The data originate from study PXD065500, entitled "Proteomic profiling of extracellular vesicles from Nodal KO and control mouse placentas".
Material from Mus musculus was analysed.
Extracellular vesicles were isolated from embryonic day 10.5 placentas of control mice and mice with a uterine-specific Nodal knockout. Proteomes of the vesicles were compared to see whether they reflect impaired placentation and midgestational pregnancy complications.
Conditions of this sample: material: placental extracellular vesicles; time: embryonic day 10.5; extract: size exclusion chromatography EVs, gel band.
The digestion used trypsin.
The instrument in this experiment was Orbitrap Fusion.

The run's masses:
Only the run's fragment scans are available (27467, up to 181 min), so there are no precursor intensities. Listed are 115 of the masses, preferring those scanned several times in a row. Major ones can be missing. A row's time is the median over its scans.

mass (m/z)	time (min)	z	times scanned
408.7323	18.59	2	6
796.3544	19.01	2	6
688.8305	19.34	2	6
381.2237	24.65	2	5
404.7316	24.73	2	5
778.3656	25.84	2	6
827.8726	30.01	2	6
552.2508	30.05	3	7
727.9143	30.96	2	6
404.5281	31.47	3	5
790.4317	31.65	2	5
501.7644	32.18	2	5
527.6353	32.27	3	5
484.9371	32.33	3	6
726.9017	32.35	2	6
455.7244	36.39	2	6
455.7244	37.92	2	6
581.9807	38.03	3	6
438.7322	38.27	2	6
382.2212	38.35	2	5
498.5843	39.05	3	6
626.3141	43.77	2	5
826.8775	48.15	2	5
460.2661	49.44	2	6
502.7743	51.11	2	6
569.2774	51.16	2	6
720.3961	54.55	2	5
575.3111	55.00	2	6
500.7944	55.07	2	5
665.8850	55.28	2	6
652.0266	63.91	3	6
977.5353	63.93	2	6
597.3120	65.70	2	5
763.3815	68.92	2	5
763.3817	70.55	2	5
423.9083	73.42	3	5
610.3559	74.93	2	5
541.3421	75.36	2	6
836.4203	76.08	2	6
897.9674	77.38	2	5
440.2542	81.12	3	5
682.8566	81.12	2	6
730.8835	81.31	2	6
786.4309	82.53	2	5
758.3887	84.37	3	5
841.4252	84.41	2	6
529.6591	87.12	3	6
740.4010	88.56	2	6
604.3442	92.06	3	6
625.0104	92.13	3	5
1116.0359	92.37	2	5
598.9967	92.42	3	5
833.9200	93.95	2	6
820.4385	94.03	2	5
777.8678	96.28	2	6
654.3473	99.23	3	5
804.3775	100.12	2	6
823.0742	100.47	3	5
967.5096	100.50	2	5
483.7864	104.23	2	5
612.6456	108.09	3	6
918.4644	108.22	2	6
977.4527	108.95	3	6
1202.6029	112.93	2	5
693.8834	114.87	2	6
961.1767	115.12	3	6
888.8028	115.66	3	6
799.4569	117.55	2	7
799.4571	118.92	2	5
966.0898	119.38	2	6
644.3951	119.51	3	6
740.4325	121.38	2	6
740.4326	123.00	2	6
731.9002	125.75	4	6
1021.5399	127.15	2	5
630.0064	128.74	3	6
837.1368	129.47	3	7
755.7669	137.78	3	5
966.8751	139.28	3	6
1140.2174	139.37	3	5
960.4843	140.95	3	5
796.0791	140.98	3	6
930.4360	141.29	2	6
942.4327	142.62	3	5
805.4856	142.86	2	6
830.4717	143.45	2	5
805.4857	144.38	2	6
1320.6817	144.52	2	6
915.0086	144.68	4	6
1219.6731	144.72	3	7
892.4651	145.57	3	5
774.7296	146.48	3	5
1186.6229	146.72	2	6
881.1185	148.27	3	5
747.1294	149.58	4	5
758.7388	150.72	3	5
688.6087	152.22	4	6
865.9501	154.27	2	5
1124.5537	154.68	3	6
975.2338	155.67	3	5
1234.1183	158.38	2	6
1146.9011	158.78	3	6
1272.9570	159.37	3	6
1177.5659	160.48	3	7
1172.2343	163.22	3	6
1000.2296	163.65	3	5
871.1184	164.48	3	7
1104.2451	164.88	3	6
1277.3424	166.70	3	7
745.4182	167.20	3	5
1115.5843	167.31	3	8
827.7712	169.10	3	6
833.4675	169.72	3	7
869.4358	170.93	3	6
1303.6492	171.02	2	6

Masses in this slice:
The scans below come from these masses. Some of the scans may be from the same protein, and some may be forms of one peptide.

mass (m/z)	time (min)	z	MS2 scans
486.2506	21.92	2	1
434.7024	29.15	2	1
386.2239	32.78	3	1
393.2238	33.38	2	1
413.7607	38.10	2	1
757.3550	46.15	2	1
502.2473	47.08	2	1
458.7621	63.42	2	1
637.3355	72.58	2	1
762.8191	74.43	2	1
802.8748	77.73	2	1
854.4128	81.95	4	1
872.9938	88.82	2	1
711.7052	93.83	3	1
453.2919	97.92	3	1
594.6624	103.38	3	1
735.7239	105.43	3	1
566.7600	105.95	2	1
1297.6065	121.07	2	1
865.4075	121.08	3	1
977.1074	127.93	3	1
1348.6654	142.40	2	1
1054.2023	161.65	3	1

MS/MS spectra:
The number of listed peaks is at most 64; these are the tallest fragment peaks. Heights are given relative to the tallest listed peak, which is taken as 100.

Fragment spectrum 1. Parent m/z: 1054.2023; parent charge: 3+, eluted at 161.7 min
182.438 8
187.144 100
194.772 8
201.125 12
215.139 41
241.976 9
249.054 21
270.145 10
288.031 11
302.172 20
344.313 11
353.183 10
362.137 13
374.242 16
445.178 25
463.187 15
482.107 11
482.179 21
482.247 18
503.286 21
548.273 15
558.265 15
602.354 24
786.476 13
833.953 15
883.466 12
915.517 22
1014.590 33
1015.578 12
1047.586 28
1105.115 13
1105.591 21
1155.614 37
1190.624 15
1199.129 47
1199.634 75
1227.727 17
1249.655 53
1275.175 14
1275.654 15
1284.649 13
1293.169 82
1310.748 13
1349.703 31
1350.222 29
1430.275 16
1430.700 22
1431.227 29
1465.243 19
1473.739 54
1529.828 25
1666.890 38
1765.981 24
Peptide: TLSC[+58.0055]LSTSTDAASVVHSTDLVVEAIVENLK
Confidence: 90%
From: Hydroxyacyl-coenzyme A dehydrogenase, mitochondrial (Hadh, Q61425)
Fragment ions:
* 187.144 = a(2)
* 201.125 = internal-LS
* 215.139 = b(2)
* 249.054 = internal-SC[+58.0055]
* 302.172 = b(3)
* 362.137 = internal-LSC[+58.0055]
* 374.242 = y(3)
* 445.178 = b(4)-H2O
* 463.187 = b(4)
* 503.286 = y(4)
* 558.265 = b(5)-H2O
* 602.354 = y(5)
* 786.476 = y(7)
* 833.953 = y(15)++
* 915.517 = y(8)
* 1014.590 = y(9)
* 1015.578 = y(9) 13C
* 1047.586 = y(20)++
* 1155.614 = y(22)++
* 1190.624 = y(23)-NH3++
* 1199.129 = y(23)++
* 1199.634 = y(23)++ 13C
* 1249.655 = y(24)++
* 1284.649 = y(25)-NH3++
* 1293.169 = y(25)++
* 1349.703 = y(26)++
* 1350.222 = y(26)++ 13C
* 1465.243 = y(28)-NH3++
* 1473.739 = y(28)++
* 1529.828 = y(14)
* 1666.890 = y(15)
* 1765.981 = y(16)

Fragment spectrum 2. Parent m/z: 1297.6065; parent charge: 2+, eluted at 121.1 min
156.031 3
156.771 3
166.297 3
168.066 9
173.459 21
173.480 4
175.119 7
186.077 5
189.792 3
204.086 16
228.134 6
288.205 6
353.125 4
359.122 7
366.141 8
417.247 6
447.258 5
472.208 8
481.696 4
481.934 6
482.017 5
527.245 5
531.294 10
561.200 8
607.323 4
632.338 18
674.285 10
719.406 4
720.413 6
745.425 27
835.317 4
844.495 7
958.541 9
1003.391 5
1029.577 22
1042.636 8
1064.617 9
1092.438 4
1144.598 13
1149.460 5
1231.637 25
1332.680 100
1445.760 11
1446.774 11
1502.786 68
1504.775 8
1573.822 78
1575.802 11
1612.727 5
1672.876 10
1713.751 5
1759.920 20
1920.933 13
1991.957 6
Peptide: LNEDMAC[+58.0055]SVAGITSDANVLTNELR
Confidence: 90%
From: Proteasome subunit alpha type-4 (Psma4, Q9R1P0)
Fragment ions:
* 175.119 = y(1)
* 228.134 = b(2)
* 288.205 = y(2)
* 359.122 = internal-NED
* 417.247 = y(3)
* 472.208 = b(4)
* 531.294 = y(4)
* 632.338 = y(5)
* 674.285 = b(6)
* 745.425 = y(6)
* 835.317 = b(7)
* 844.495 = y(7)
* 958.541 = y(8)
* 1003.391 = b(9)-H2O
* 1029.577 = y(9)
* 1092.438 = b(10)
* 1144.598 = y(10)
* 1149.460 = b(11)
* 1231.637 = y(11)
* 1332.680 = y(12)
* 1445.760 = y(13)
* 1446.774 = y(13) 13C
* 1502.786 = y(14)
* 1573.822 = y(15)
* 1672.876 = y(16)
* 1759.920 = y(17)
* 1920.933 = y(18)
* 1991.957 = y(19)

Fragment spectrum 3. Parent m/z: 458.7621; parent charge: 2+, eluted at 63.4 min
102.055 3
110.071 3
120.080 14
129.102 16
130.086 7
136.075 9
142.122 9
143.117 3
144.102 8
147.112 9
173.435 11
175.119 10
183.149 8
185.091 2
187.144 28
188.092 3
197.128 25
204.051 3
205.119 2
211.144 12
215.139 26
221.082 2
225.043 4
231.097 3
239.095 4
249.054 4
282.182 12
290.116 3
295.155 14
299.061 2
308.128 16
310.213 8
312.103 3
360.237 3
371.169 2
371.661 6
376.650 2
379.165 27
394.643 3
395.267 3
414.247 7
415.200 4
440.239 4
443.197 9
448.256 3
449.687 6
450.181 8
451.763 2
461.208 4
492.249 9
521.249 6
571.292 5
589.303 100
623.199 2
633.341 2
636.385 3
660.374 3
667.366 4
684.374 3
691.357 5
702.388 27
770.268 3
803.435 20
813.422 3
Peptide: ITIPLAC[+58.0055]K
Confidence: 90%
From: Sphingosine-1-phosphate phosphatase 1 (Sgpp1, Q9JI99)
Fragment ions:
* 129.102 = y(1)-H2O
* 130.086 = y(1)-NH3
* 147.112 = y(1)
* 183.149 = internal-IP-CO
* 187.144 = a(2)
* 197.128 = b(2)-H2O
* 211.144 = internal-IP
* 215.139 = b(2)
* 282.182 = internal-PLA
* 290.116 = y(2)-H2O
* 295.155 = y(5)++
* 308.128 = y(2)
* 310.213 = b(3)-H2O
* 379.165 = y(3)
* 395.267 = internal-IPLA
* 443.197 = internal-PLAC[+58.0055]
* 492.249 = y(4)
* 589.303 = y(5)
* 702.388 = y(6)
* 803.435 = y(7)

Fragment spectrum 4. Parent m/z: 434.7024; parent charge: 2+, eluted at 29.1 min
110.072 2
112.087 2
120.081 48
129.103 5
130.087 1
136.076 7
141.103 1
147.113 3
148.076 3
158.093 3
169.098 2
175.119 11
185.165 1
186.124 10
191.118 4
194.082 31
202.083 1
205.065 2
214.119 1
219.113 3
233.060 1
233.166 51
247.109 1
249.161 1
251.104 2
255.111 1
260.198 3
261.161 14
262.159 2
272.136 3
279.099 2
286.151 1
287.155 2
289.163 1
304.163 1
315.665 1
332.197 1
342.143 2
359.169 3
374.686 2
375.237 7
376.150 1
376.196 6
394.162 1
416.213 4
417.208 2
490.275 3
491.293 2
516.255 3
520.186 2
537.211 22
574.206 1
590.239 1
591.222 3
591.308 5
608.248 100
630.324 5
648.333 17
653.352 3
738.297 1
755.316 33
Peptide: LFAC[+58.0055]SNR
Confidence: 90%
From: Gelsolin (Gsn, P13020)
Fragment ions:
* 112.087 = imm R-NH3
* 120.081 = imm F
* 158.093 = y(1)-NH3
* 175.119 = y(1)
* 191.118 = internal-FA-CO
* 202.083 = internal-SN
* 205.065 = internal-AC[+58.0055]-CO
* 219.113 = internal-FA
* 233.060 = internal-AC[+58.0055]
* 233.166 = a(2)
* 261.161 = b(2)
* 272.136 = y(2)-NH3
* 289.163 = y(2)
* 332.197 = b(3)
* 359.169 = y(3)-NH3
* 376.196 = y(3)
* 520.186 = y(4)-NH3
* 537.211 = y(4)
* 590.239 = y(5)-H2O
* 591.222 = y(5)-NH3
* 608.248 = y(5)
* 738.297 = y(6)-NH3
* 755.316 = y(6)

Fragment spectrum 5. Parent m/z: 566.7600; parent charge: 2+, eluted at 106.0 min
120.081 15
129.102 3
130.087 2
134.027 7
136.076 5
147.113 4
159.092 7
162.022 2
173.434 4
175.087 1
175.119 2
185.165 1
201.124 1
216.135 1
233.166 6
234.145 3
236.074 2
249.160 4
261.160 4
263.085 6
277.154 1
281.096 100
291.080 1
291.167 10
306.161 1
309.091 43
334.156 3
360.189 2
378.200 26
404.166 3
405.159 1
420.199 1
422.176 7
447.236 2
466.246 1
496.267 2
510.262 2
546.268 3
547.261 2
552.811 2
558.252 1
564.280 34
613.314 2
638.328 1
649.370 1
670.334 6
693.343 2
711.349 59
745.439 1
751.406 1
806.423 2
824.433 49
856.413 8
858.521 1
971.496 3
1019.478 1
Peptide: C[+58.0055]FLFWSGSK
Confidence: 90%
From: Scavenger receptor class B member 1 (Scarb1, Q61009)
Fragment ions:
* 120.081 = imm F
* 129.102 = y(1)-H2O
* 130.087 = y(1)-NH3
* 134.027 = a(1)
* 147.113 = y(1)
* 159.092 = imm W
* 216.135 = y(2)-H2O
* 233.166 = internal-FL-CO
* 234.145 = y(2)
* 261.160 = internal-FL
* 281.096 = a(2)
* 291.080 = b(2)-H2O
* 291.167 = y(3)
* 306.161 = internal-FW-CO
* 309.091 = b(2)
* 334.156 = internal-FW
* 360.189 = y(4)-H2O
* 378.200 = y(4)
* 404.166 = b(3)-H2O
* 422.176 = b(3)
* 447.236 = internal-LFW
* 546.268 = y(5)-H2O
* 558.252 = precursor-NH3++
* 564.280 = y(5)
* 693.343 = y(6)-H2O
* 711.349 = y(6)
* 806.423 = y(7)-H2O
* 824.433 = y(7)
* 971.496 = y(8)
Probably co-isolated: LYWGFFSGR (2+), giving y(1) 175.119, b(2) 277.154, y(4) 466.246, y(5) 613.314, y(6) 670.334, y(7) 856.413, y(8) 1019.478

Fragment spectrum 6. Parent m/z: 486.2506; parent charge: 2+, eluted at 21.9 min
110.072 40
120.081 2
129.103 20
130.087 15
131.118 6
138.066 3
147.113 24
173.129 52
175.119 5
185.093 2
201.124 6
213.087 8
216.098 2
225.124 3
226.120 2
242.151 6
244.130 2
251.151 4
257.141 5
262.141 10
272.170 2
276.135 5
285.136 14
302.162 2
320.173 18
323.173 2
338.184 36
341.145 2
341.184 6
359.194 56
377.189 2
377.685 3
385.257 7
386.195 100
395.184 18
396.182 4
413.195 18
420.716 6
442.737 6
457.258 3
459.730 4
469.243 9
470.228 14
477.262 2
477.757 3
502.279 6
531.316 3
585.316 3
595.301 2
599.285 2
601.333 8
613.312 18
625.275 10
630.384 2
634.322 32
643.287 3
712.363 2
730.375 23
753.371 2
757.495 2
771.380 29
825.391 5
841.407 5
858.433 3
Peptide: SLHFQPDK
Confidence: 99%
From: Scavenger receptor class B member 1 (Scarb1, Q61009)
Fragment ions:
* 110.072 = imm H
* 120.081 = imm F
* 129.103 = y(1)-H2O
* 130.087 = y(1)-NH3
* 147.113 = y(1)
* 173.129 = a(2)
* 185.093 = internal-PD-CO
* 201.124 = b(2)
* 213.087 = internal-PD
* 226.120 = internal-QP
* 244.130 = y(4)++
* 251.151 = internal-LH
* 257.141 = internal-HF-CO
* 262.141 = y(2)
* 276.135 = internal-FQ
* 285.136 = internal-HF
* 320.173 = b(3)-H2O
* 338.184 = b(3)
* 341.145 = internal-QPD
* 341.184 = y(3)-H2O
* 359.194 = y(3)
* 377.189 = y(6)-H2O++
* 377.685 = y(6)-NH3++
* 386.195 = y(6)++
* 413.195 = b(7)++
* 442.737 = y(7)++
* 469.243 = y(4)-H2O
* 470.228 = y(4)-NH3
* 585.316 = a(5)
* 595.301 = b(5)-H2O
* 613.312 = b(5)
* 634.322 = y(5)
* 753.371 = y(6)-H2O
* 771.380 = y(6)
* 825.391 = b(7)

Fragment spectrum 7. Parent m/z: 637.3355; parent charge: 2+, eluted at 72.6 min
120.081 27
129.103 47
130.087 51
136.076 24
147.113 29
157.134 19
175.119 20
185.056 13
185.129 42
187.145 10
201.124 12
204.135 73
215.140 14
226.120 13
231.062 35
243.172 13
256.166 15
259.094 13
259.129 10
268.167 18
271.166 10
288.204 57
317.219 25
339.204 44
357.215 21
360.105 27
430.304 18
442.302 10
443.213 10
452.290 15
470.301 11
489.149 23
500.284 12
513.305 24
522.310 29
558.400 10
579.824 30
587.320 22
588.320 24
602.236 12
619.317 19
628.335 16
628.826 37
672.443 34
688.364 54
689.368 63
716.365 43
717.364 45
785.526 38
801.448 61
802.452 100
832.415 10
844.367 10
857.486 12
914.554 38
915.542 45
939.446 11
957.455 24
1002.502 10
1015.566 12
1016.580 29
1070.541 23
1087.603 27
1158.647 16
Peptide: EGAVRWSLGNGK
Confidence: 90%
From: WD repeat domain 43 (Wdr43, A0A3Q4EGD3)
Fragment ions:
* 129.103 = y(1)-H2O
* 130.087 = y(1)-NH3
* 147.113 = y(1)
* 204.135 = y(2)
* 628.335 = precursor-H2O++
* 628.826 = precursor-NH3++
* 1070.541 = b(10)
* 1087.603 = y(10)

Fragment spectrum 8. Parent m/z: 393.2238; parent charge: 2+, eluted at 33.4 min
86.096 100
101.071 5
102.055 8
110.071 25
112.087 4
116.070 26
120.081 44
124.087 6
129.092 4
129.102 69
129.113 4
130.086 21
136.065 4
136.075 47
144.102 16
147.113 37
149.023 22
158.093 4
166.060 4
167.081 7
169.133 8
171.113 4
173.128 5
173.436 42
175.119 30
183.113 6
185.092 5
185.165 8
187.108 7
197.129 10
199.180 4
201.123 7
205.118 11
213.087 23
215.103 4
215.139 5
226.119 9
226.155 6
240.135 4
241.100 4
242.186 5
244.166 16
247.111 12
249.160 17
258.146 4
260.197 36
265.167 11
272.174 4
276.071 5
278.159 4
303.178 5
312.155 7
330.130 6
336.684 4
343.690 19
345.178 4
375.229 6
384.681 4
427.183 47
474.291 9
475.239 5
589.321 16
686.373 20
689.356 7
Peptide: VPDVDIK
Confidence: 90%
From: AHNAK nucleoprotein (Ahnak, E9Q616)
Fragment ions:
* 86.096 = imm L/I
* 129.102 = y(1)-H2O
* 130.086 = y(1)-NH3
* 147.113 = y(1)
* 169.133 = a(2)
* 197.129 = b(2)
* 242.186 = y(2)-H2O
* 260.197 = y(2)
* 312.155 = b(3)
* 330.130 = internal-DVD
* 343.690 = y(6)++
* 427.183 = internal-PDVD
* 474.291 = y(4)
* 589.321 = y(5)
* 686.373 = y(6)

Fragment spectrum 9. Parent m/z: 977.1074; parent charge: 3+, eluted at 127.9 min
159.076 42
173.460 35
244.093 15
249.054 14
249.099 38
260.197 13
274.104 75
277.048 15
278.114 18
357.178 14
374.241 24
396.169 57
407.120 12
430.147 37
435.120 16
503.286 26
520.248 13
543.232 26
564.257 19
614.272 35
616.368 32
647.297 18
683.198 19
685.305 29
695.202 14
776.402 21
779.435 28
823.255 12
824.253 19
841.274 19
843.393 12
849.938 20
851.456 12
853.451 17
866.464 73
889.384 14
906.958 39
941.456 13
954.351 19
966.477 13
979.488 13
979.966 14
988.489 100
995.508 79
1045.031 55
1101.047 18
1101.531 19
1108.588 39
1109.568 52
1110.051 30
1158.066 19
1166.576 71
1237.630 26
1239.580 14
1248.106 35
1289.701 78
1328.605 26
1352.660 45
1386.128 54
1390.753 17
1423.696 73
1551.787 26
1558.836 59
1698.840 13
Peptide: SADC[+58.0055]YNEIYNFKADEIESYLENLK
Confidence: 90%
From: Transmembrane protein 87A (Tmem87a, Q8BXN9)
Fragment ions:
* 159.076 = b(2)
* 244.093 = internal-NE
* 249.054 = internal-DC[+58.0055]-CO
* 260.197 = y(2)
* 274.104 = b(3)
* 277.048 = internal-DC[+58.0055]
* 278.114 = internal-YN
* 357.178 = internal-NEI
* 374.241 = y(3)
* 407.120 = a(4)
* 435.120 = b(4)
* 503.286 = y(4)
* 520.248 = internal-YNEI
* 616.368 = y(5)
* 695.202 = b(6)-NH3
* 776.402 = y(13)++
* 779.435 = y(6)
* 823.255 = b(7)-H2O
* 824.253 = b(7)-NH3
* 841.274 = b(7)
* 849.938 = y(14)++
* 866.464 = y(7)
* 906.958 = y(15)++
* 954.351 = b(8)
* 979.488 = y(16)-H2O++
* 979.966 = y(16)-NH3++
* 988.489 = y(16)++
* 995.508 = y(8)
* 1045.031 = y(17)++
* 1101.047 = y(18)-NH3++
* 1101.531 = y(18)-NH3++ 13C
* 1108.588 = y(9)
* 1109.568 = y(18)++
* 1110.051 = y(18)++ 13C
* 1158.066 = y(19)-NH3++
* 1166.576 = y(19)++
* 1237.630 = y(10)
* 1239.580 = y(20)-NH3++
* 1248.106 = y(20)++
* 1328.605 = y(21)++
* 1352.660 = y(11)
* 1386.128 = y(22)++
* 1423.696 = y(12)
* 1551.787 = y(13)
* 1698.840 = y(14)

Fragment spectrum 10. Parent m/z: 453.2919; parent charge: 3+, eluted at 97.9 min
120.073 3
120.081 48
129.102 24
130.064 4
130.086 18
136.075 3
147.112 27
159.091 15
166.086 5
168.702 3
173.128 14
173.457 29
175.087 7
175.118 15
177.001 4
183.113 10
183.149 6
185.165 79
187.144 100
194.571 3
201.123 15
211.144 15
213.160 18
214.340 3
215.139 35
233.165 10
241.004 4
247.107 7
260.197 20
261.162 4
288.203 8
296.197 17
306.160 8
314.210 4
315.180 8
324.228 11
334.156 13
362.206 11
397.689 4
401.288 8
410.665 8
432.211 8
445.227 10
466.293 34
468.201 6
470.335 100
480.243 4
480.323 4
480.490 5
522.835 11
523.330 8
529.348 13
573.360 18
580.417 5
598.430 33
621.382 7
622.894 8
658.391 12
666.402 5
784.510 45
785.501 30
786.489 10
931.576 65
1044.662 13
Peptide: IVTLFWKPLLK
Confidence: 99%
From: Oncostatin-M-specific receptor subunit beta (Osmr, O70458)
Fragment ions:
* 120.081 = imm F
* 129.102 = y(1)-H2O
* 130.086 = y(1)-NH3
* 147.112 = y(1)
* 159.091 = imm W
* 173.128 = internal-VT-CO
* 183.113 = internal-VT-H2O
* 183.149 = internal-PL-CO
* 185.165 = a(2)
* 187.144 = y(3)++
* 201.123 = internal-VT
* 211.144 = internal-PL
* 213.160 = b(2)
* 215.139 = internal-TL
* 233.165 = internal-LF-CO
* 260.197 = y(2)
* 261.162 = internal-LF
* 296.197 = b(3)-H2O
* 306.160 = internal-FW-CO
* 314.210 = b(3)
* 315.180 = internal-WK
* 324.228 = internal-PLL
* 334.156 = internal-FW
* 362.206 = internal-TLF
* 466.293 = y(7)++
* 470.335 = y(4)
* 522.835 = y(8)++
* 523.330 = y(8)++ 13C
* 573.360 = y(9)++
* 598.430 = y(5)
* 622.894 = y(10)++
* 784.510 = y(6)
* 785.501 = y(6) 13C
* 931.576 = y(7)
* 1044.662 = y(8)

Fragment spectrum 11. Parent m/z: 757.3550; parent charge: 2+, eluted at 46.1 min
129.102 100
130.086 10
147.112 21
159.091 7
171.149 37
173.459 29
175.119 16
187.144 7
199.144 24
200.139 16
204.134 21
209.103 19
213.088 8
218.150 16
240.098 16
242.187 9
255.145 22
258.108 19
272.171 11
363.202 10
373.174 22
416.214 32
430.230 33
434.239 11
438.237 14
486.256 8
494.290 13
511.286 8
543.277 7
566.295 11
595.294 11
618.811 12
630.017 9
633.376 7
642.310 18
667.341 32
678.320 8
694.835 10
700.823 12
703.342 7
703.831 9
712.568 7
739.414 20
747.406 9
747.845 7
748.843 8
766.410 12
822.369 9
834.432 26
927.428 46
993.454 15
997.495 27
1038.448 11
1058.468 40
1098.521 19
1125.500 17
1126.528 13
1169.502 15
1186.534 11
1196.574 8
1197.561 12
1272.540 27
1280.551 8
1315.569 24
Peptide: VVEQMC[+58.0055]VTQYQK
Confidence: 90%
From: Major prion protein (Prnp, P04925)
Fragment ions:
* 129.102 = y(1)-H2O
* 130.086 = y(1)-NH3
* 147.112 = y(1)
* 171.149 = a(2)
* 199.144 = b(2)
* 438.237 = y(3)
* 566.295 = y(4)
* 667.341 = y(5)
* 748.843 = precursor-NH3++
* 766.410 = y(6)
* 927.428 = y(7)
* 1058.468 = y(8)
* 1169.502 = y(9)-NH3
* 1186.534 = y(9)
* 1315.569 = y(10)

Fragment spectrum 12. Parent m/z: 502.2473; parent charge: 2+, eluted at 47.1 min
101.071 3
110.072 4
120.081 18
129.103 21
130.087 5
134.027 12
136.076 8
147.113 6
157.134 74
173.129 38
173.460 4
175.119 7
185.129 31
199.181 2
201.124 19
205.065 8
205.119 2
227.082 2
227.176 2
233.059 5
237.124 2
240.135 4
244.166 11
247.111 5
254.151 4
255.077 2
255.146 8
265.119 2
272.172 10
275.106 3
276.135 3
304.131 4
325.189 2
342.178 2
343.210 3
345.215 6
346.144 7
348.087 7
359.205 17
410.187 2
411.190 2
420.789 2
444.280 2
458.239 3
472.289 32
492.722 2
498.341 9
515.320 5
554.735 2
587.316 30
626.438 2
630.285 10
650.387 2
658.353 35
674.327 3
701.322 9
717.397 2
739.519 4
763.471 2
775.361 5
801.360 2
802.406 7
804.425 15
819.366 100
Peptide: ALC[+58.0055]ADLSPR
Confidence: 90%
From: Xaa-Pro aminopeptidase 1 (Xpnpep1, Q6P1B1)
Fragment ions:
* 157.134 = a(2)
* 173.129 = internal-LS-CO
* 175.119 = y(1)
* 185.129 = b(2)
* 201.124 = internal-LS
* 205.065 = internal-C[+58.0055]A-CO
* 233.059 = internal-C[+58.0055]A
* 247.111 = internal-LC[+58.0055]-CO
* 255.146 = y(2)-NH3
* 272.172 = y(2)
* 275.106 = internal-LC[+58.0055]
* 342.178 = y(3)-NH3
* 346.144 = b(3)
* 348.087 = internal-C[+58.0055]AD
* 359.205 = y(3)
* 410.187 = y(7)++
* 472.289 = y(4)
* 587.316 = y(5)
* 658.353 = y(6)
* 801.360 = y(7)-H2O
* 819.366 = y(7)

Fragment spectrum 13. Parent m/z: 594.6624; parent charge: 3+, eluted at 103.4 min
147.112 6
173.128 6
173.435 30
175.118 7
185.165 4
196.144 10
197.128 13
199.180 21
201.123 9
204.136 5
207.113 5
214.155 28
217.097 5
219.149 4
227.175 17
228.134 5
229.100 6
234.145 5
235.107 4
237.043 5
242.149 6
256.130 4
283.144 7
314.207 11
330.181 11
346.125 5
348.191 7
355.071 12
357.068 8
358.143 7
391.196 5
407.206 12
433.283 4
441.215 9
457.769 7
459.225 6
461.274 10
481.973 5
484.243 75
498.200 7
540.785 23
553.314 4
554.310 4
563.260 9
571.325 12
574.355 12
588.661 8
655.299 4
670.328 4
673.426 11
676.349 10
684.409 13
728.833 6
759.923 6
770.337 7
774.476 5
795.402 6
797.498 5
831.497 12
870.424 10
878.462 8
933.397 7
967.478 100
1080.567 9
Peptide: QIFSLIIPGHINC[+58.0055]IR
Confidence: 90%
From: DNA-directed RNA polymerase II subunit RPB1 (Polr2a, P08775)
Fragment ions:
* 173.128 = internal-SL-CO
* 175.118 = y(1)
* 199.180 = internal-LI-CO
* 201.123 = internal-SL
* 207.113 = internal-FS-CO
* 214.155 = a(2)
* 217.097 = internal-FS-H2O
* 227.175 = internal-LI
* 228.134 = internal-IN
* 235.107 = internal-FS
* 242.149 = b(2)
* 314.207 = internal-SLI
* 330.181 = internal-IFS-H2O
* 348.191 = internal-IFS
* 407.206 = y(6)++
* 459.225 = b(4)-NH3
* 461.274 = internal-IFSL
* 484.243 = y(8)++
* 540.785 = y(9)++
* 563.260 = y(4)
* 571.325 = b(5)-H2O
* 588.661 = precursor-H2O+++
* 676.349 = y(5)
* 684.409 = b(6)-H2O
* 797.498 = b(7)-H2O
* 870.424 = y(7)
* 967.478 = y(8)
* 1080.567 = y(9)

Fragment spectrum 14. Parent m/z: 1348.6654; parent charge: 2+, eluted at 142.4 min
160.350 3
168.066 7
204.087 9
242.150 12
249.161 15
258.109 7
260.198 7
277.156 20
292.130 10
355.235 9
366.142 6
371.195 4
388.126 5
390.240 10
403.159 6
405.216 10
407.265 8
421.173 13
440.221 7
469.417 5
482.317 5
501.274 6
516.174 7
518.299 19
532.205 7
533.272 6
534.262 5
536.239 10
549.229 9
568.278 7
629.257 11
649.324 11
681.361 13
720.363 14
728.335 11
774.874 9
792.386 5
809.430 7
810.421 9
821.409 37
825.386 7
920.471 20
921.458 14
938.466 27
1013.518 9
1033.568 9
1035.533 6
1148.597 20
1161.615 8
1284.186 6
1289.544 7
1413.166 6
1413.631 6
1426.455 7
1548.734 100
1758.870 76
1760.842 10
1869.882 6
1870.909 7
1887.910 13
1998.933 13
Peptide: YLLQYQEPIPC[+58.0055]EQLVTALC[+58.0055]DIK
Confidence: 90%
From: Proteasome subunit alpha type-4 (Psma4, Q9R1P0)
Fragment ions:
* 242.150 = internal-LQ
* 249.161 = a(2)
* 258.109 = internal-QE
* 260.198 = y(2)
* 277.156 = b(2)
* 292.130 = internal-QY
* 355.235 = internal-LLQ
* 371.195 = internal-EQL
* 390.240 = b(3)
* 403.159 = internal-YQE-H2O
* 405.216 = internal-LQY
* 421.173 = internal-YQE
* 501.274 = b(4)-NH3
* 516.174 = internal-PC[+58.0055]EQ
* 518.299 = b(4)
* 532.205 = internal-C[+58.0055]EQL
* 533.272 = internal-LQYQ
* 536.239 = y(4)
* 549.229 = internal-QYQE
* 629.257 = internal-PC[+58.0055]EQL
* 649.324 = y(5)
* 681.361 = b(5)
* 720.363 = y(6)
* 728.335 = internal-PC[+58.0055]EQLV
* 774.874 = y(13)++
* 792.386 = b(6)-NH3
* 809.430 = b(6)
* 821.409 = y(7)
* 920.471 = y(8)
* 938.466 = b(7)
* 1033.568 = y(9)
* 1035.533 = b(8)
* 1148.597 = b(9)
* 1161.615 = y(10)
* 1548.734 = y(13)
* 1758.870 = y(15)
* 1869.882 = y(16)-H2O
* 1870.909 = y(16)-NH3
* 1887.910 = y(16)
* 1998.933 = y(17)-NH3

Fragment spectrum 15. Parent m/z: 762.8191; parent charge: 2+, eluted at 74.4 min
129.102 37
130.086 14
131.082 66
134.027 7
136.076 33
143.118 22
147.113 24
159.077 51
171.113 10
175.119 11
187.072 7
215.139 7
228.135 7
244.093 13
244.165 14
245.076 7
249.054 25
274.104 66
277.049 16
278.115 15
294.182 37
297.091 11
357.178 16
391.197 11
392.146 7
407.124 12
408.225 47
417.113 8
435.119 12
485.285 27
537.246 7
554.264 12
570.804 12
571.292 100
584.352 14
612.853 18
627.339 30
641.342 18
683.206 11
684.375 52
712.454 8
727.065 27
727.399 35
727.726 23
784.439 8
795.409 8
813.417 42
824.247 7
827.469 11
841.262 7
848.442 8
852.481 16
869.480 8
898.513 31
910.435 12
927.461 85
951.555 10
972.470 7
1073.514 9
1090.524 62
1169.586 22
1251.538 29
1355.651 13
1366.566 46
Relative to scan 9, the neutral mass is about 1404.68 Da lighter. Recurring here: that scan's b(2), b(3), b(4) and b(7). Shifted by that mass: scan 9's y(13) to 147.113 (y(1) here).
Peptide: SADC[+58.0055]YNEIYNFK
Confidence: 90%
From: Transmembrane protein 87A (Tmem87a, Q8BXN9)
Fragment ions:
* 129.102 = y(1)-H2O
* 130.086 = y(1)-NH3
* 131.082 = a(2)
* 136.076 = imm Y
* 147.113 = y(1)
* 159.077 = b(2)
* 187.072 = internal-AD
* 244.093 = internal-NE
* 249.054 = internal-DC[+58.0055]-CO
* 274.104 = b(3)
* 277.049 = internal-DC[+58.0055]
* 278.115 = internal-YN
* 294.182 = y(2)
* 357.178 = internal-NEI
* 391.197 = y(3)-NH3
* 407.124 = a(4)
* 408.225 = y(3)
* 417.113 = b(4)-H2O
* 435.119 = b(4)
* 554.264 = y(4)-NH3
* 571.292 = y(4)
* 684.375 = y(5)
* 795.409 = y(6)-H2O
* 813.417 = y(6)
* 824.247 = b(7)-NH3
* 841.262 = b(7)
* 910.435 = y(7)-NH3
* 927.461 = y(7)
* 1090.524 = y(8)
* 1251.538 = y(9)
* 1366.566 = y(10)

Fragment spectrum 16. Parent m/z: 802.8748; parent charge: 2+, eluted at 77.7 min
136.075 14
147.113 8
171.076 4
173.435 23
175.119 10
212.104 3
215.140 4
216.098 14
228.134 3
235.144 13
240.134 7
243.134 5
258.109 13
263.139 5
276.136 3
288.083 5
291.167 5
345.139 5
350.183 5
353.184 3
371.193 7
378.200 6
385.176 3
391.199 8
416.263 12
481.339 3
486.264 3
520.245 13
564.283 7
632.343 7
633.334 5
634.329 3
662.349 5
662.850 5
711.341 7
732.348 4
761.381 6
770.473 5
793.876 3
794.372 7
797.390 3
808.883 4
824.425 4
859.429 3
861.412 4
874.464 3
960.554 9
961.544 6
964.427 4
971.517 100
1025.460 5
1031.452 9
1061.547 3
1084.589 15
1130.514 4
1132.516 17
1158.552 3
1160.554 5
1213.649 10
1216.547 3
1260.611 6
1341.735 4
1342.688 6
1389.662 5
Against scan 5, this peptide measures about 472.23 Da heavier. Recurring here: scan 5's y(1), y(3), y(4), y(5), y(6), y(7) and y(8).
Peptide: SQEKC[+58.0055]FLFWSGSK
Confidence: 90%
From: Scavenger receptor class B member 1 (Scarb1, Q61009)
Fragment ions:
* 147.113 = y(1)
* 216.098 = b(2)
* 291.167 = y(3)
* 345.139 = b(3)
* 378.200 = y(4)
* 486.264 = y(8)++
* 564.283 = y(5)
* 711.341 = y(6)
* 793.876 = precursor-H2O++
* 794.372 = precursor-NH3++
* 824.425 = y(7)
* 971.517 = y(8)
* 1132.516 = y(9)
* 1260.611 = y(10)
* 1389.662 = y(11)
Probably co-isolated: YVQELPLETDGALR (2+), giving y(1) 175.119, b(2) 263.139, b(3) 391.199, y(4) 416.263, b(4) 520.245, y(6) 632.343, b(5) 633.334, y(7) 761.381, y(8) 874.464, y(10) 1084.589, y(11) 1213.649

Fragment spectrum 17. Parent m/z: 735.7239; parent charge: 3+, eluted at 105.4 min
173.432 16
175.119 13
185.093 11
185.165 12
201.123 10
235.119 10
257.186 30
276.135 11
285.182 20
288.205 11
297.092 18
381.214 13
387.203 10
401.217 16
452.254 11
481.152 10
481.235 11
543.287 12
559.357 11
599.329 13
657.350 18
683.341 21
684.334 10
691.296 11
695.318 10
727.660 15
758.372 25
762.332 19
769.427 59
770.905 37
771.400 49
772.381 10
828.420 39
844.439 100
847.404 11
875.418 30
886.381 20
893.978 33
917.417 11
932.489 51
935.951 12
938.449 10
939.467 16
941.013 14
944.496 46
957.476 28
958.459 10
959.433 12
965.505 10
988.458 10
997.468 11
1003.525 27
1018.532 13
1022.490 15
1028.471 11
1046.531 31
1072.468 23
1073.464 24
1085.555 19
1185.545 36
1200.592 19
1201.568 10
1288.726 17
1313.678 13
Peptide: LGFTVFAGVLDKEGPGAEELR
Confidence: 99%
From: Estradiol 17-beta-dehydrogenase 2 (Hsd17b2, P51658)
Fragment ions:
* 175.119 = y(1)
* 201.123 = internal-TV
* 276.135 = internal-FAG
* 288.205 = y(2)
* 401.217 = b(4)-H2O
* 543.287 = y(10)++
* 599.329 = y(5)-H2O
* 657.350 = y(12)++
* 770.905 = y(15)++
* 771.400 = y(7)
* 828.420 = y(8)
* 844.439 = y(16)++
* 893.978 = y(17)++
* 939.467 = y(9)-H2O
* 944.496 = y(18)++
* 957.476 = y(9)
* 1046.531 = y(20)++
* 1085.555 = y(10)
* 1200.592 = y(11)
* 1313.678 = y(12)

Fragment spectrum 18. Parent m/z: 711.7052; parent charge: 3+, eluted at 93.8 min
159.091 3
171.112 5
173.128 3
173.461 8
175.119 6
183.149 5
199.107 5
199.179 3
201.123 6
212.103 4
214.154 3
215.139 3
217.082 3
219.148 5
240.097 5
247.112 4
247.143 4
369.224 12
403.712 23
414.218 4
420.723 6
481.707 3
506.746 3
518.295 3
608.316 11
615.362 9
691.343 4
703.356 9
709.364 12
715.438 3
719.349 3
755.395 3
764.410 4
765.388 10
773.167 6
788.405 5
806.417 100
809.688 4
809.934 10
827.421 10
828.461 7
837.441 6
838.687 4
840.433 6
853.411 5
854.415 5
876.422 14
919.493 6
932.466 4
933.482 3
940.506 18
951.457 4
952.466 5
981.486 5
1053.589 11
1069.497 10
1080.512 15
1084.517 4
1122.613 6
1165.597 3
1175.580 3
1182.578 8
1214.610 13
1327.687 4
Peptide: VKQENLDLIC[+58.0055]IPTSFQAR
Confidence: 90%
From: Ribose-5-phosphate isomerase (Rpia, P47968)
Fragment ions:
* 171.112 = internal-PT-CO
* 175.119 = y(1)
* 199.107 = internal-PT
* 403.712 = y(7)++
* 414.218 = b(7)++
* 518.295 = b(9)-H2O++
* 608.316 = y(5)
* 691.343 = y(6)-H2O
* 709.364 = y(6)
* 788.405 = y(7)-H2O
* 806.417 = y(7)
* 827.421 = b(7)
* 919.493 = y(8)
* 940.506 = b(8)
* 1053.589 = b(9)
* 1080.512 = y(9)
* 1175.580 = y(10)-H2O
* 1214.610 = b(10)
* 1327.687 = b(11)

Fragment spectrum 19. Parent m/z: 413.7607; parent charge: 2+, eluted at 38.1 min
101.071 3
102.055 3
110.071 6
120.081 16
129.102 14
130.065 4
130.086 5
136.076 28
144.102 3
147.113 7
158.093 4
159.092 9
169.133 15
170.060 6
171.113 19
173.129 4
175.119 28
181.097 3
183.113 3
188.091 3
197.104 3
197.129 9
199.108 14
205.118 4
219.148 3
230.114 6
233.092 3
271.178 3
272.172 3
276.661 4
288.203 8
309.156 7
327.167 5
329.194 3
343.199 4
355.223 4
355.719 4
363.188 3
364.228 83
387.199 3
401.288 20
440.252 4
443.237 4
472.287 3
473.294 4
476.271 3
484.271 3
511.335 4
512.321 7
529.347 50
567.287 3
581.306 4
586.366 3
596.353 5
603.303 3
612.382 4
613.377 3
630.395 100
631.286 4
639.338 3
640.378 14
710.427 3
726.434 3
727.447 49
Peptide: VPTQLLR
Confidence: 99%
From: Vascular endothelial growth factor receptor 3 (Flt4, P35917)
Fragment ions:
* 101.071 = imm Q
* 158.093 = y(1)-NH3
* 169.133 = a(2)
* 171.113 = internal-PT-CO
* 175.119 = y(1)
* 181.097 = internal-PT-H2O
* 197.129 = b(2)
* 199.108 = internal-PT
* 230.114 = internal-TQ
* 271.178 = y(2)-NH3
* 288.203 = y(2)
* 309.156 = internal-PTQ-H2O
* 327.167 = internal-PTQ
* 343.199 = internal-TQL
* 355.223 = y(6)-H2O++
* 364.228 = y(6)++
* 401.288 = y(3)
* 440.252 = internal-PTQL
* 511.335 = y(4)-H2O
* 512.321 = y(4)-NH3
* 529.347 = y(4)
* 612.382 = y(5)-H2O
* 613.377 = y(5)-H2O 13C
* 630.395 = y(5)
* 710.427 = y(6)-NH3
* 727.447 = y(6)

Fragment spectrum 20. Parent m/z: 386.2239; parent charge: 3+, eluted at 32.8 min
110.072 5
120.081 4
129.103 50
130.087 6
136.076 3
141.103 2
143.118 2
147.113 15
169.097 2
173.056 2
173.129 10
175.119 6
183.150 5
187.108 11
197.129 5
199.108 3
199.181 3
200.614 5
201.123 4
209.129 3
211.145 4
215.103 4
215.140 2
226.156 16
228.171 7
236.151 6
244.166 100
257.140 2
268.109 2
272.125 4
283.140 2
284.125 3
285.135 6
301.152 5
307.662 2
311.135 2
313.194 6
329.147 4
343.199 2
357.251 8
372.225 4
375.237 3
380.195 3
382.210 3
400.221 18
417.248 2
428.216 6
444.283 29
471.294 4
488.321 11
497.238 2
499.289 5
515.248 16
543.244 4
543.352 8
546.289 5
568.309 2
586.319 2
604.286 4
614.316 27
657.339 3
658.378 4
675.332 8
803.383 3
Peptide: VKGDVDVSLPK
Confidence: 65%
Next best: VKGDVDVTVPK, 35%
Different peptides fit this precursor.
From: AHNAK nucleoprotein (Ahnak, E9Q616), if the peptide is right
Fragment ions for the leading candidate:
* 129.103 = y(1)-H2O
* 130.087 = y(1)-NH3
* 147.113 = y(1)
* 169.097 = internal-VS-H2O
* 173.056 = internal-GD
* 173.129 = internal-SL-CO
* 187.108 = internal-VS
* 200.614 = b(4)++
* 201.123 = internal-SL
* 211.145 = b(2)-NH3
* 215.103 = internal-DV
* 226.156 = y(2)-H2O
* 228.171 = b(2)
* 244.166 = y(2)
* 272.125 = internal-GDV
* 301.152 = internal-KGD
* 307.662 = b(6)++
* 357.251 = y(3)
* 372.225 = a(4)
* 382.210 = b(4)-H2O
* 400.221 = b(4)
* 444.283 = y(4)
* 471.294 = a(5)
* 499.289 = b(5)
* 543.352 = y(5)
* 586.319 = a(6)
* 614.316 = b(6)
* 658.378 = y(6)

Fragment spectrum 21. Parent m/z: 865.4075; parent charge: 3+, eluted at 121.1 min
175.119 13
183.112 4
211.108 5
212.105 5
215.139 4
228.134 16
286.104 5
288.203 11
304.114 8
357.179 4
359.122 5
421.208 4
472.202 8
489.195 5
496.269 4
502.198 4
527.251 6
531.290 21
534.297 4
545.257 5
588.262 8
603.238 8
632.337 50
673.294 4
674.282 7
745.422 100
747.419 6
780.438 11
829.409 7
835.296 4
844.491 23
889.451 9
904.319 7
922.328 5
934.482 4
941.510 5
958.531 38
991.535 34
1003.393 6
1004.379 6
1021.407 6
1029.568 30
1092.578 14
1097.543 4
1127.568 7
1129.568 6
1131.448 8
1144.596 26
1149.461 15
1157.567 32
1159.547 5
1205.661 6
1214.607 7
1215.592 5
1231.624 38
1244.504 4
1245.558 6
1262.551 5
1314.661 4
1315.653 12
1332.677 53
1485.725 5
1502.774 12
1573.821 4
Same neutral mass as scan 2, in a different charge state and at about the same time. The peaks in common include scan 2's y(7), y(8), y(9), y(10), y(11), y(12), y(14) and y(15).
Peptide: LNEDMAC[+58.0055]SVAGITSDANVLTNELR
Confidence: 90%
From: Proteasome subunit alpha type-4 (Psma4, Q9R1P0)
Fragment ions:
* 175.119 = y(1)
* 211.108 = b(2)-NH3
* 215.139 = internal-IT
* 228.134 = b(2)
* 286.104 = internal-TSD-H2O
* 288.203 = y(2)
* 304.114 = internal-TSD
* 357.179 = b(3)
* 359.122 = internal-NED
* 472.202 = b(4)
* 531.290 = y(4)
* 603.238 = b(5)
* 632.337 = y(5)
* 674.282 = b(6)
* 745.422 = y(6)
* 835.296 = b(7)
* 844.491 = y(7)
* 904.319 = b(8)-H2O
* 922.328 = b(8)
* 941.510 = y(8)-NH3
* 958.531 = y(8)
* 1003.393 = b(9)-H2O
* 1004.379 = b(9)-NH3
* 1021.407 = b(9)
* 1029.568 = y(9)
* 1127.568 = y(10)-NH3
* 1131.448 = b(11)-H2O
* 1144.596 = y(10)
* 1149.461 = b(11)
* 1214.607 = y(11)-NH3
* 1215.592 = y(11)-NH3 13C
* 1231.624 = y(11)
* 1262.551 = b(12)
* 1314.661 = y(12)-H2O
* 1315.653 = y(12)-NH3
* 1332.677 = y(12)
* 1502.774 = y(14)
* 1573.821 = y(15)

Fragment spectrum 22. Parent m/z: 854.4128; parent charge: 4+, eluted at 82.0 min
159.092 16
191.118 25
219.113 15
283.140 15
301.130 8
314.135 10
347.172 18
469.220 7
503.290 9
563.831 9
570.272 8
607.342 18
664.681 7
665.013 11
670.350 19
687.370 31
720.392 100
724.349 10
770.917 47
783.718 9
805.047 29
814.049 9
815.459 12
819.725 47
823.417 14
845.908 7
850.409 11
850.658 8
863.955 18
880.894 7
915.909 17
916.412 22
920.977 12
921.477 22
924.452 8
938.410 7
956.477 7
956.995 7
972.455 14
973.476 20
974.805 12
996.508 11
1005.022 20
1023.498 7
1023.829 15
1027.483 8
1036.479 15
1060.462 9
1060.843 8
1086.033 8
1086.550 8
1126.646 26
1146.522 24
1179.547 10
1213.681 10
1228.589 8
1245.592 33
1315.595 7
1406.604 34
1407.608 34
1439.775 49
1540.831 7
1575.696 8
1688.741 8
Peptide: AFQFVETHGEVC[+58.0055]PANWTPESPTIKPSPTASK
Confidence: 90%
From: Thioredoxin-dependent peroxide reductase, mitochondrial (Prdx3, P20108)
Fragment ions:
* 159.092 = imm W
* 191.118 = a(2)
* 219.113 = b(2)
* 283.140 = internal-PAN
* 301.130 = internal-NW
* 314.135 = internal-PES
* 347.172 = b(3)
* 469.220 = internal-PANW
* 503.290 = y(5)
* 563.831 = y(11)++
* 570.272 = internal-PANWT
* 607.342 = y(12)++
* 670.350 = y(19)+++
* 687.370 = y(7)
* 720.392 = y(14)++
* 770.917 = y(15)++
* 815.459 = y(8)
* 863.955 = y(16)++
* 920.977 = y(17)++
* 921.477 = y(17)++ 13C
* 996.508 = y(19)-NH3++
* 1005.022 = y(19)++
* 1023.498 = y(28)+++
* 1023.829 = y(28)+++ 13C
* 1126.646 = y(11)
* 1146.522 = b(10)
* 1213.681 = y(12)
* 1245.592 = b(11)
* 1406.604 = b(12)
* 1407.608 = b(12) 13C
* 1439.775 = y(14)
* 1540.831 = y(15)
* 1688.741 = b(15)

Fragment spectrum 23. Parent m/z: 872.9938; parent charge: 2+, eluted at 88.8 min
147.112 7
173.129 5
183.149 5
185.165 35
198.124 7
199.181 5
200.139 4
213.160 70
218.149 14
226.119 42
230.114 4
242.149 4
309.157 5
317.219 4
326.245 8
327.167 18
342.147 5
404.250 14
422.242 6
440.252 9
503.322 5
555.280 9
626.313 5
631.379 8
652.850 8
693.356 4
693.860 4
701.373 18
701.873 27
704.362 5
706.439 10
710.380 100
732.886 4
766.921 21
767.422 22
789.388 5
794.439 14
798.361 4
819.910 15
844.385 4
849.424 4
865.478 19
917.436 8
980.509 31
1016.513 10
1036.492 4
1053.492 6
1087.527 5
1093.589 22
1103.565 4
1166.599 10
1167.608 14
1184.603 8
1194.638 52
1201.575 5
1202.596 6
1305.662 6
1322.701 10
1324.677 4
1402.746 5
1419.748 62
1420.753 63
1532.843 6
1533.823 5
Peptide: VILPQTLDAYQVSVAK
Confidence: 99%
From: Adhesion G-protein coupled receptor G6 (Adgrg6, Q6F3F9)
Fragment ions:
* 147.112 = y(1)
* 185.165 = a(2)
* 198.124 = internal-PQ-CO
* 200.139 = y(2)-H2O
* 213.160 = b(2)
* 218.149 = y(2)
* 226.119 = internal-PQ
* 230.114 = internal-QT
* 309.157 = internal-PQT-H2O
* 317.219 = y(3)
* 326.245 = b(3)
* 327.167 = internal-PQT
* 404.250 = y(4)
* 440.252 = internal-LPQT
* 503.322 = y(5)
* 555.280 = internal-PQTLD
* 626.313 = internal-PQTLDA
* 631.379 = y(6)
* 652.850 = y(12)-H2O++
* 701.373 = y(13)-H2O++
* 701.873 = y(13)-NH3++
* 710.380 = y(13)++
* 766.921 = y(14)++
* 767.422 = y(14)++ 13C
* 794.439 = y(7)
* 865.478 = y(8)
* 980.509 = y(9)
* 1093.589 = y(10)
* 1194.638 = y(11)
* 1305.662 = y(12)-NH3
* 1322.701 = y(12)
* 1419.748 = y(13)
* 1420.753 = y(13) 13C
* 1532.843 = y(14)
* 1533.823 = y(14) 13C

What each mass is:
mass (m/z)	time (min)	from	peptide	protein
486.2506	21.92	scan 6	SLHFQPDK	Scarb1
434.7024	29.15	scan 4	LFAC[+58.0055]SNR	Gsn
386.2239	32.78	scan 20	VKGDVDVSLPK (uncertain)	Ahnak, if the peptide is right
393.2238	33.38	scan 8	VPDVDIK	Ahnak
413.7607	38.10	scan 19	VPTQLLR	Flt4
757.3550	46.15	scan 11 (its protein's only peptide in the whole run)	VVEQMC[+58.0055]VTQYQK	Prnp (rests on one peptide)
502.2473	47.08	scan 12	ALC[+58.0055]ADLSPR	Xpnpep1
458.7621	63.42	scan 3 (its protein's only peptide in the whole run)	ITIPLAC[+58.0055]K	Sgpp1 (rests on one peptide)
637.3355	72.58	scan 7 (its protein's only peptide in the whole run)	EGAVRWSLGNGK	Wdr43 (rests on one peptide)
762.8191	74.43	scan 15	SADC[+58.0055]YNEIYNFK	Tmem87a
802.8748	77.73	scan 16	SQEKC[+58.0055]FLFWSGSK	Scarb1
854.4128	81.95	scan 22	AFQFVETHGEVC[+58.0055]PANWTPESPTIKPSPTASK	Prdx3
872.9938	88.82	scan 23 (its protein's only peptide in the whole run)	VILPQTLDAYQVSVAK	Adgrg6 (rests on one peptide)
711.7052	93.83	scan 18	VKQENLDLIC[+58.0055]IPTSFQAR	Rpia
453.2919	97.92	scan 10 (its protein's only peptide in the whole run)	IVTLFWKPLLK	Osmr (rests on one peptide)
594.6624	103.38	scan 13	QIFSLIIPGHINC[+58.0055]IR	Polr2a
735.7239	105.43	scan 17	LGFTVFAGVLDKEGPGAEELR	Hsd17b2
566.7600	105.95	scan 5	C[+58.0055]FLFWSGSK	Scarb1
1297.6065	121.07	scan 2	LNEDMAC[+58.0055]SVAGITSDANVLTNELR	Psma4
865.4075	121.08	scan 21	LNEDMAC[+58.0055]SVAGITSDANVLTNELR	Psma4
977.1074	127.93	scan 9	SADC[+58.0055]YNEIYNFKADEIESYLENLK	Tmem87a
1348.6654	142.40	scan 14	YLLQYQEPIPC[+58.0055]EQLVTALC[+58.0055]DIK	Psma4
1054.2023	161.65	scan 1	TLSC[+58.0055]LSTSTDAASVVHSTDLVVEAIVENLK	Hadh

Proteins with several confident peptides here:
- Scans 2, 14 and 21: 2 peptides of Proteasome subunit alpha type-4 (Psma4, Q9R1P0). These scans cover residues 68-91 and 97-118 of its 261 residues.
- Scans 5, 6 and 16: 3 peptides of Scavenger receptor class B member 1 (Scarb1, Q61009). These scans cover residues 118-125 and 466-478 of its 509 residues.
- Scans 9 and 15: 2 peptides of Transmembrane protein 87A (Tmem87a, Q8BXN9). These scans cover residues 86-109 of its 555 residues.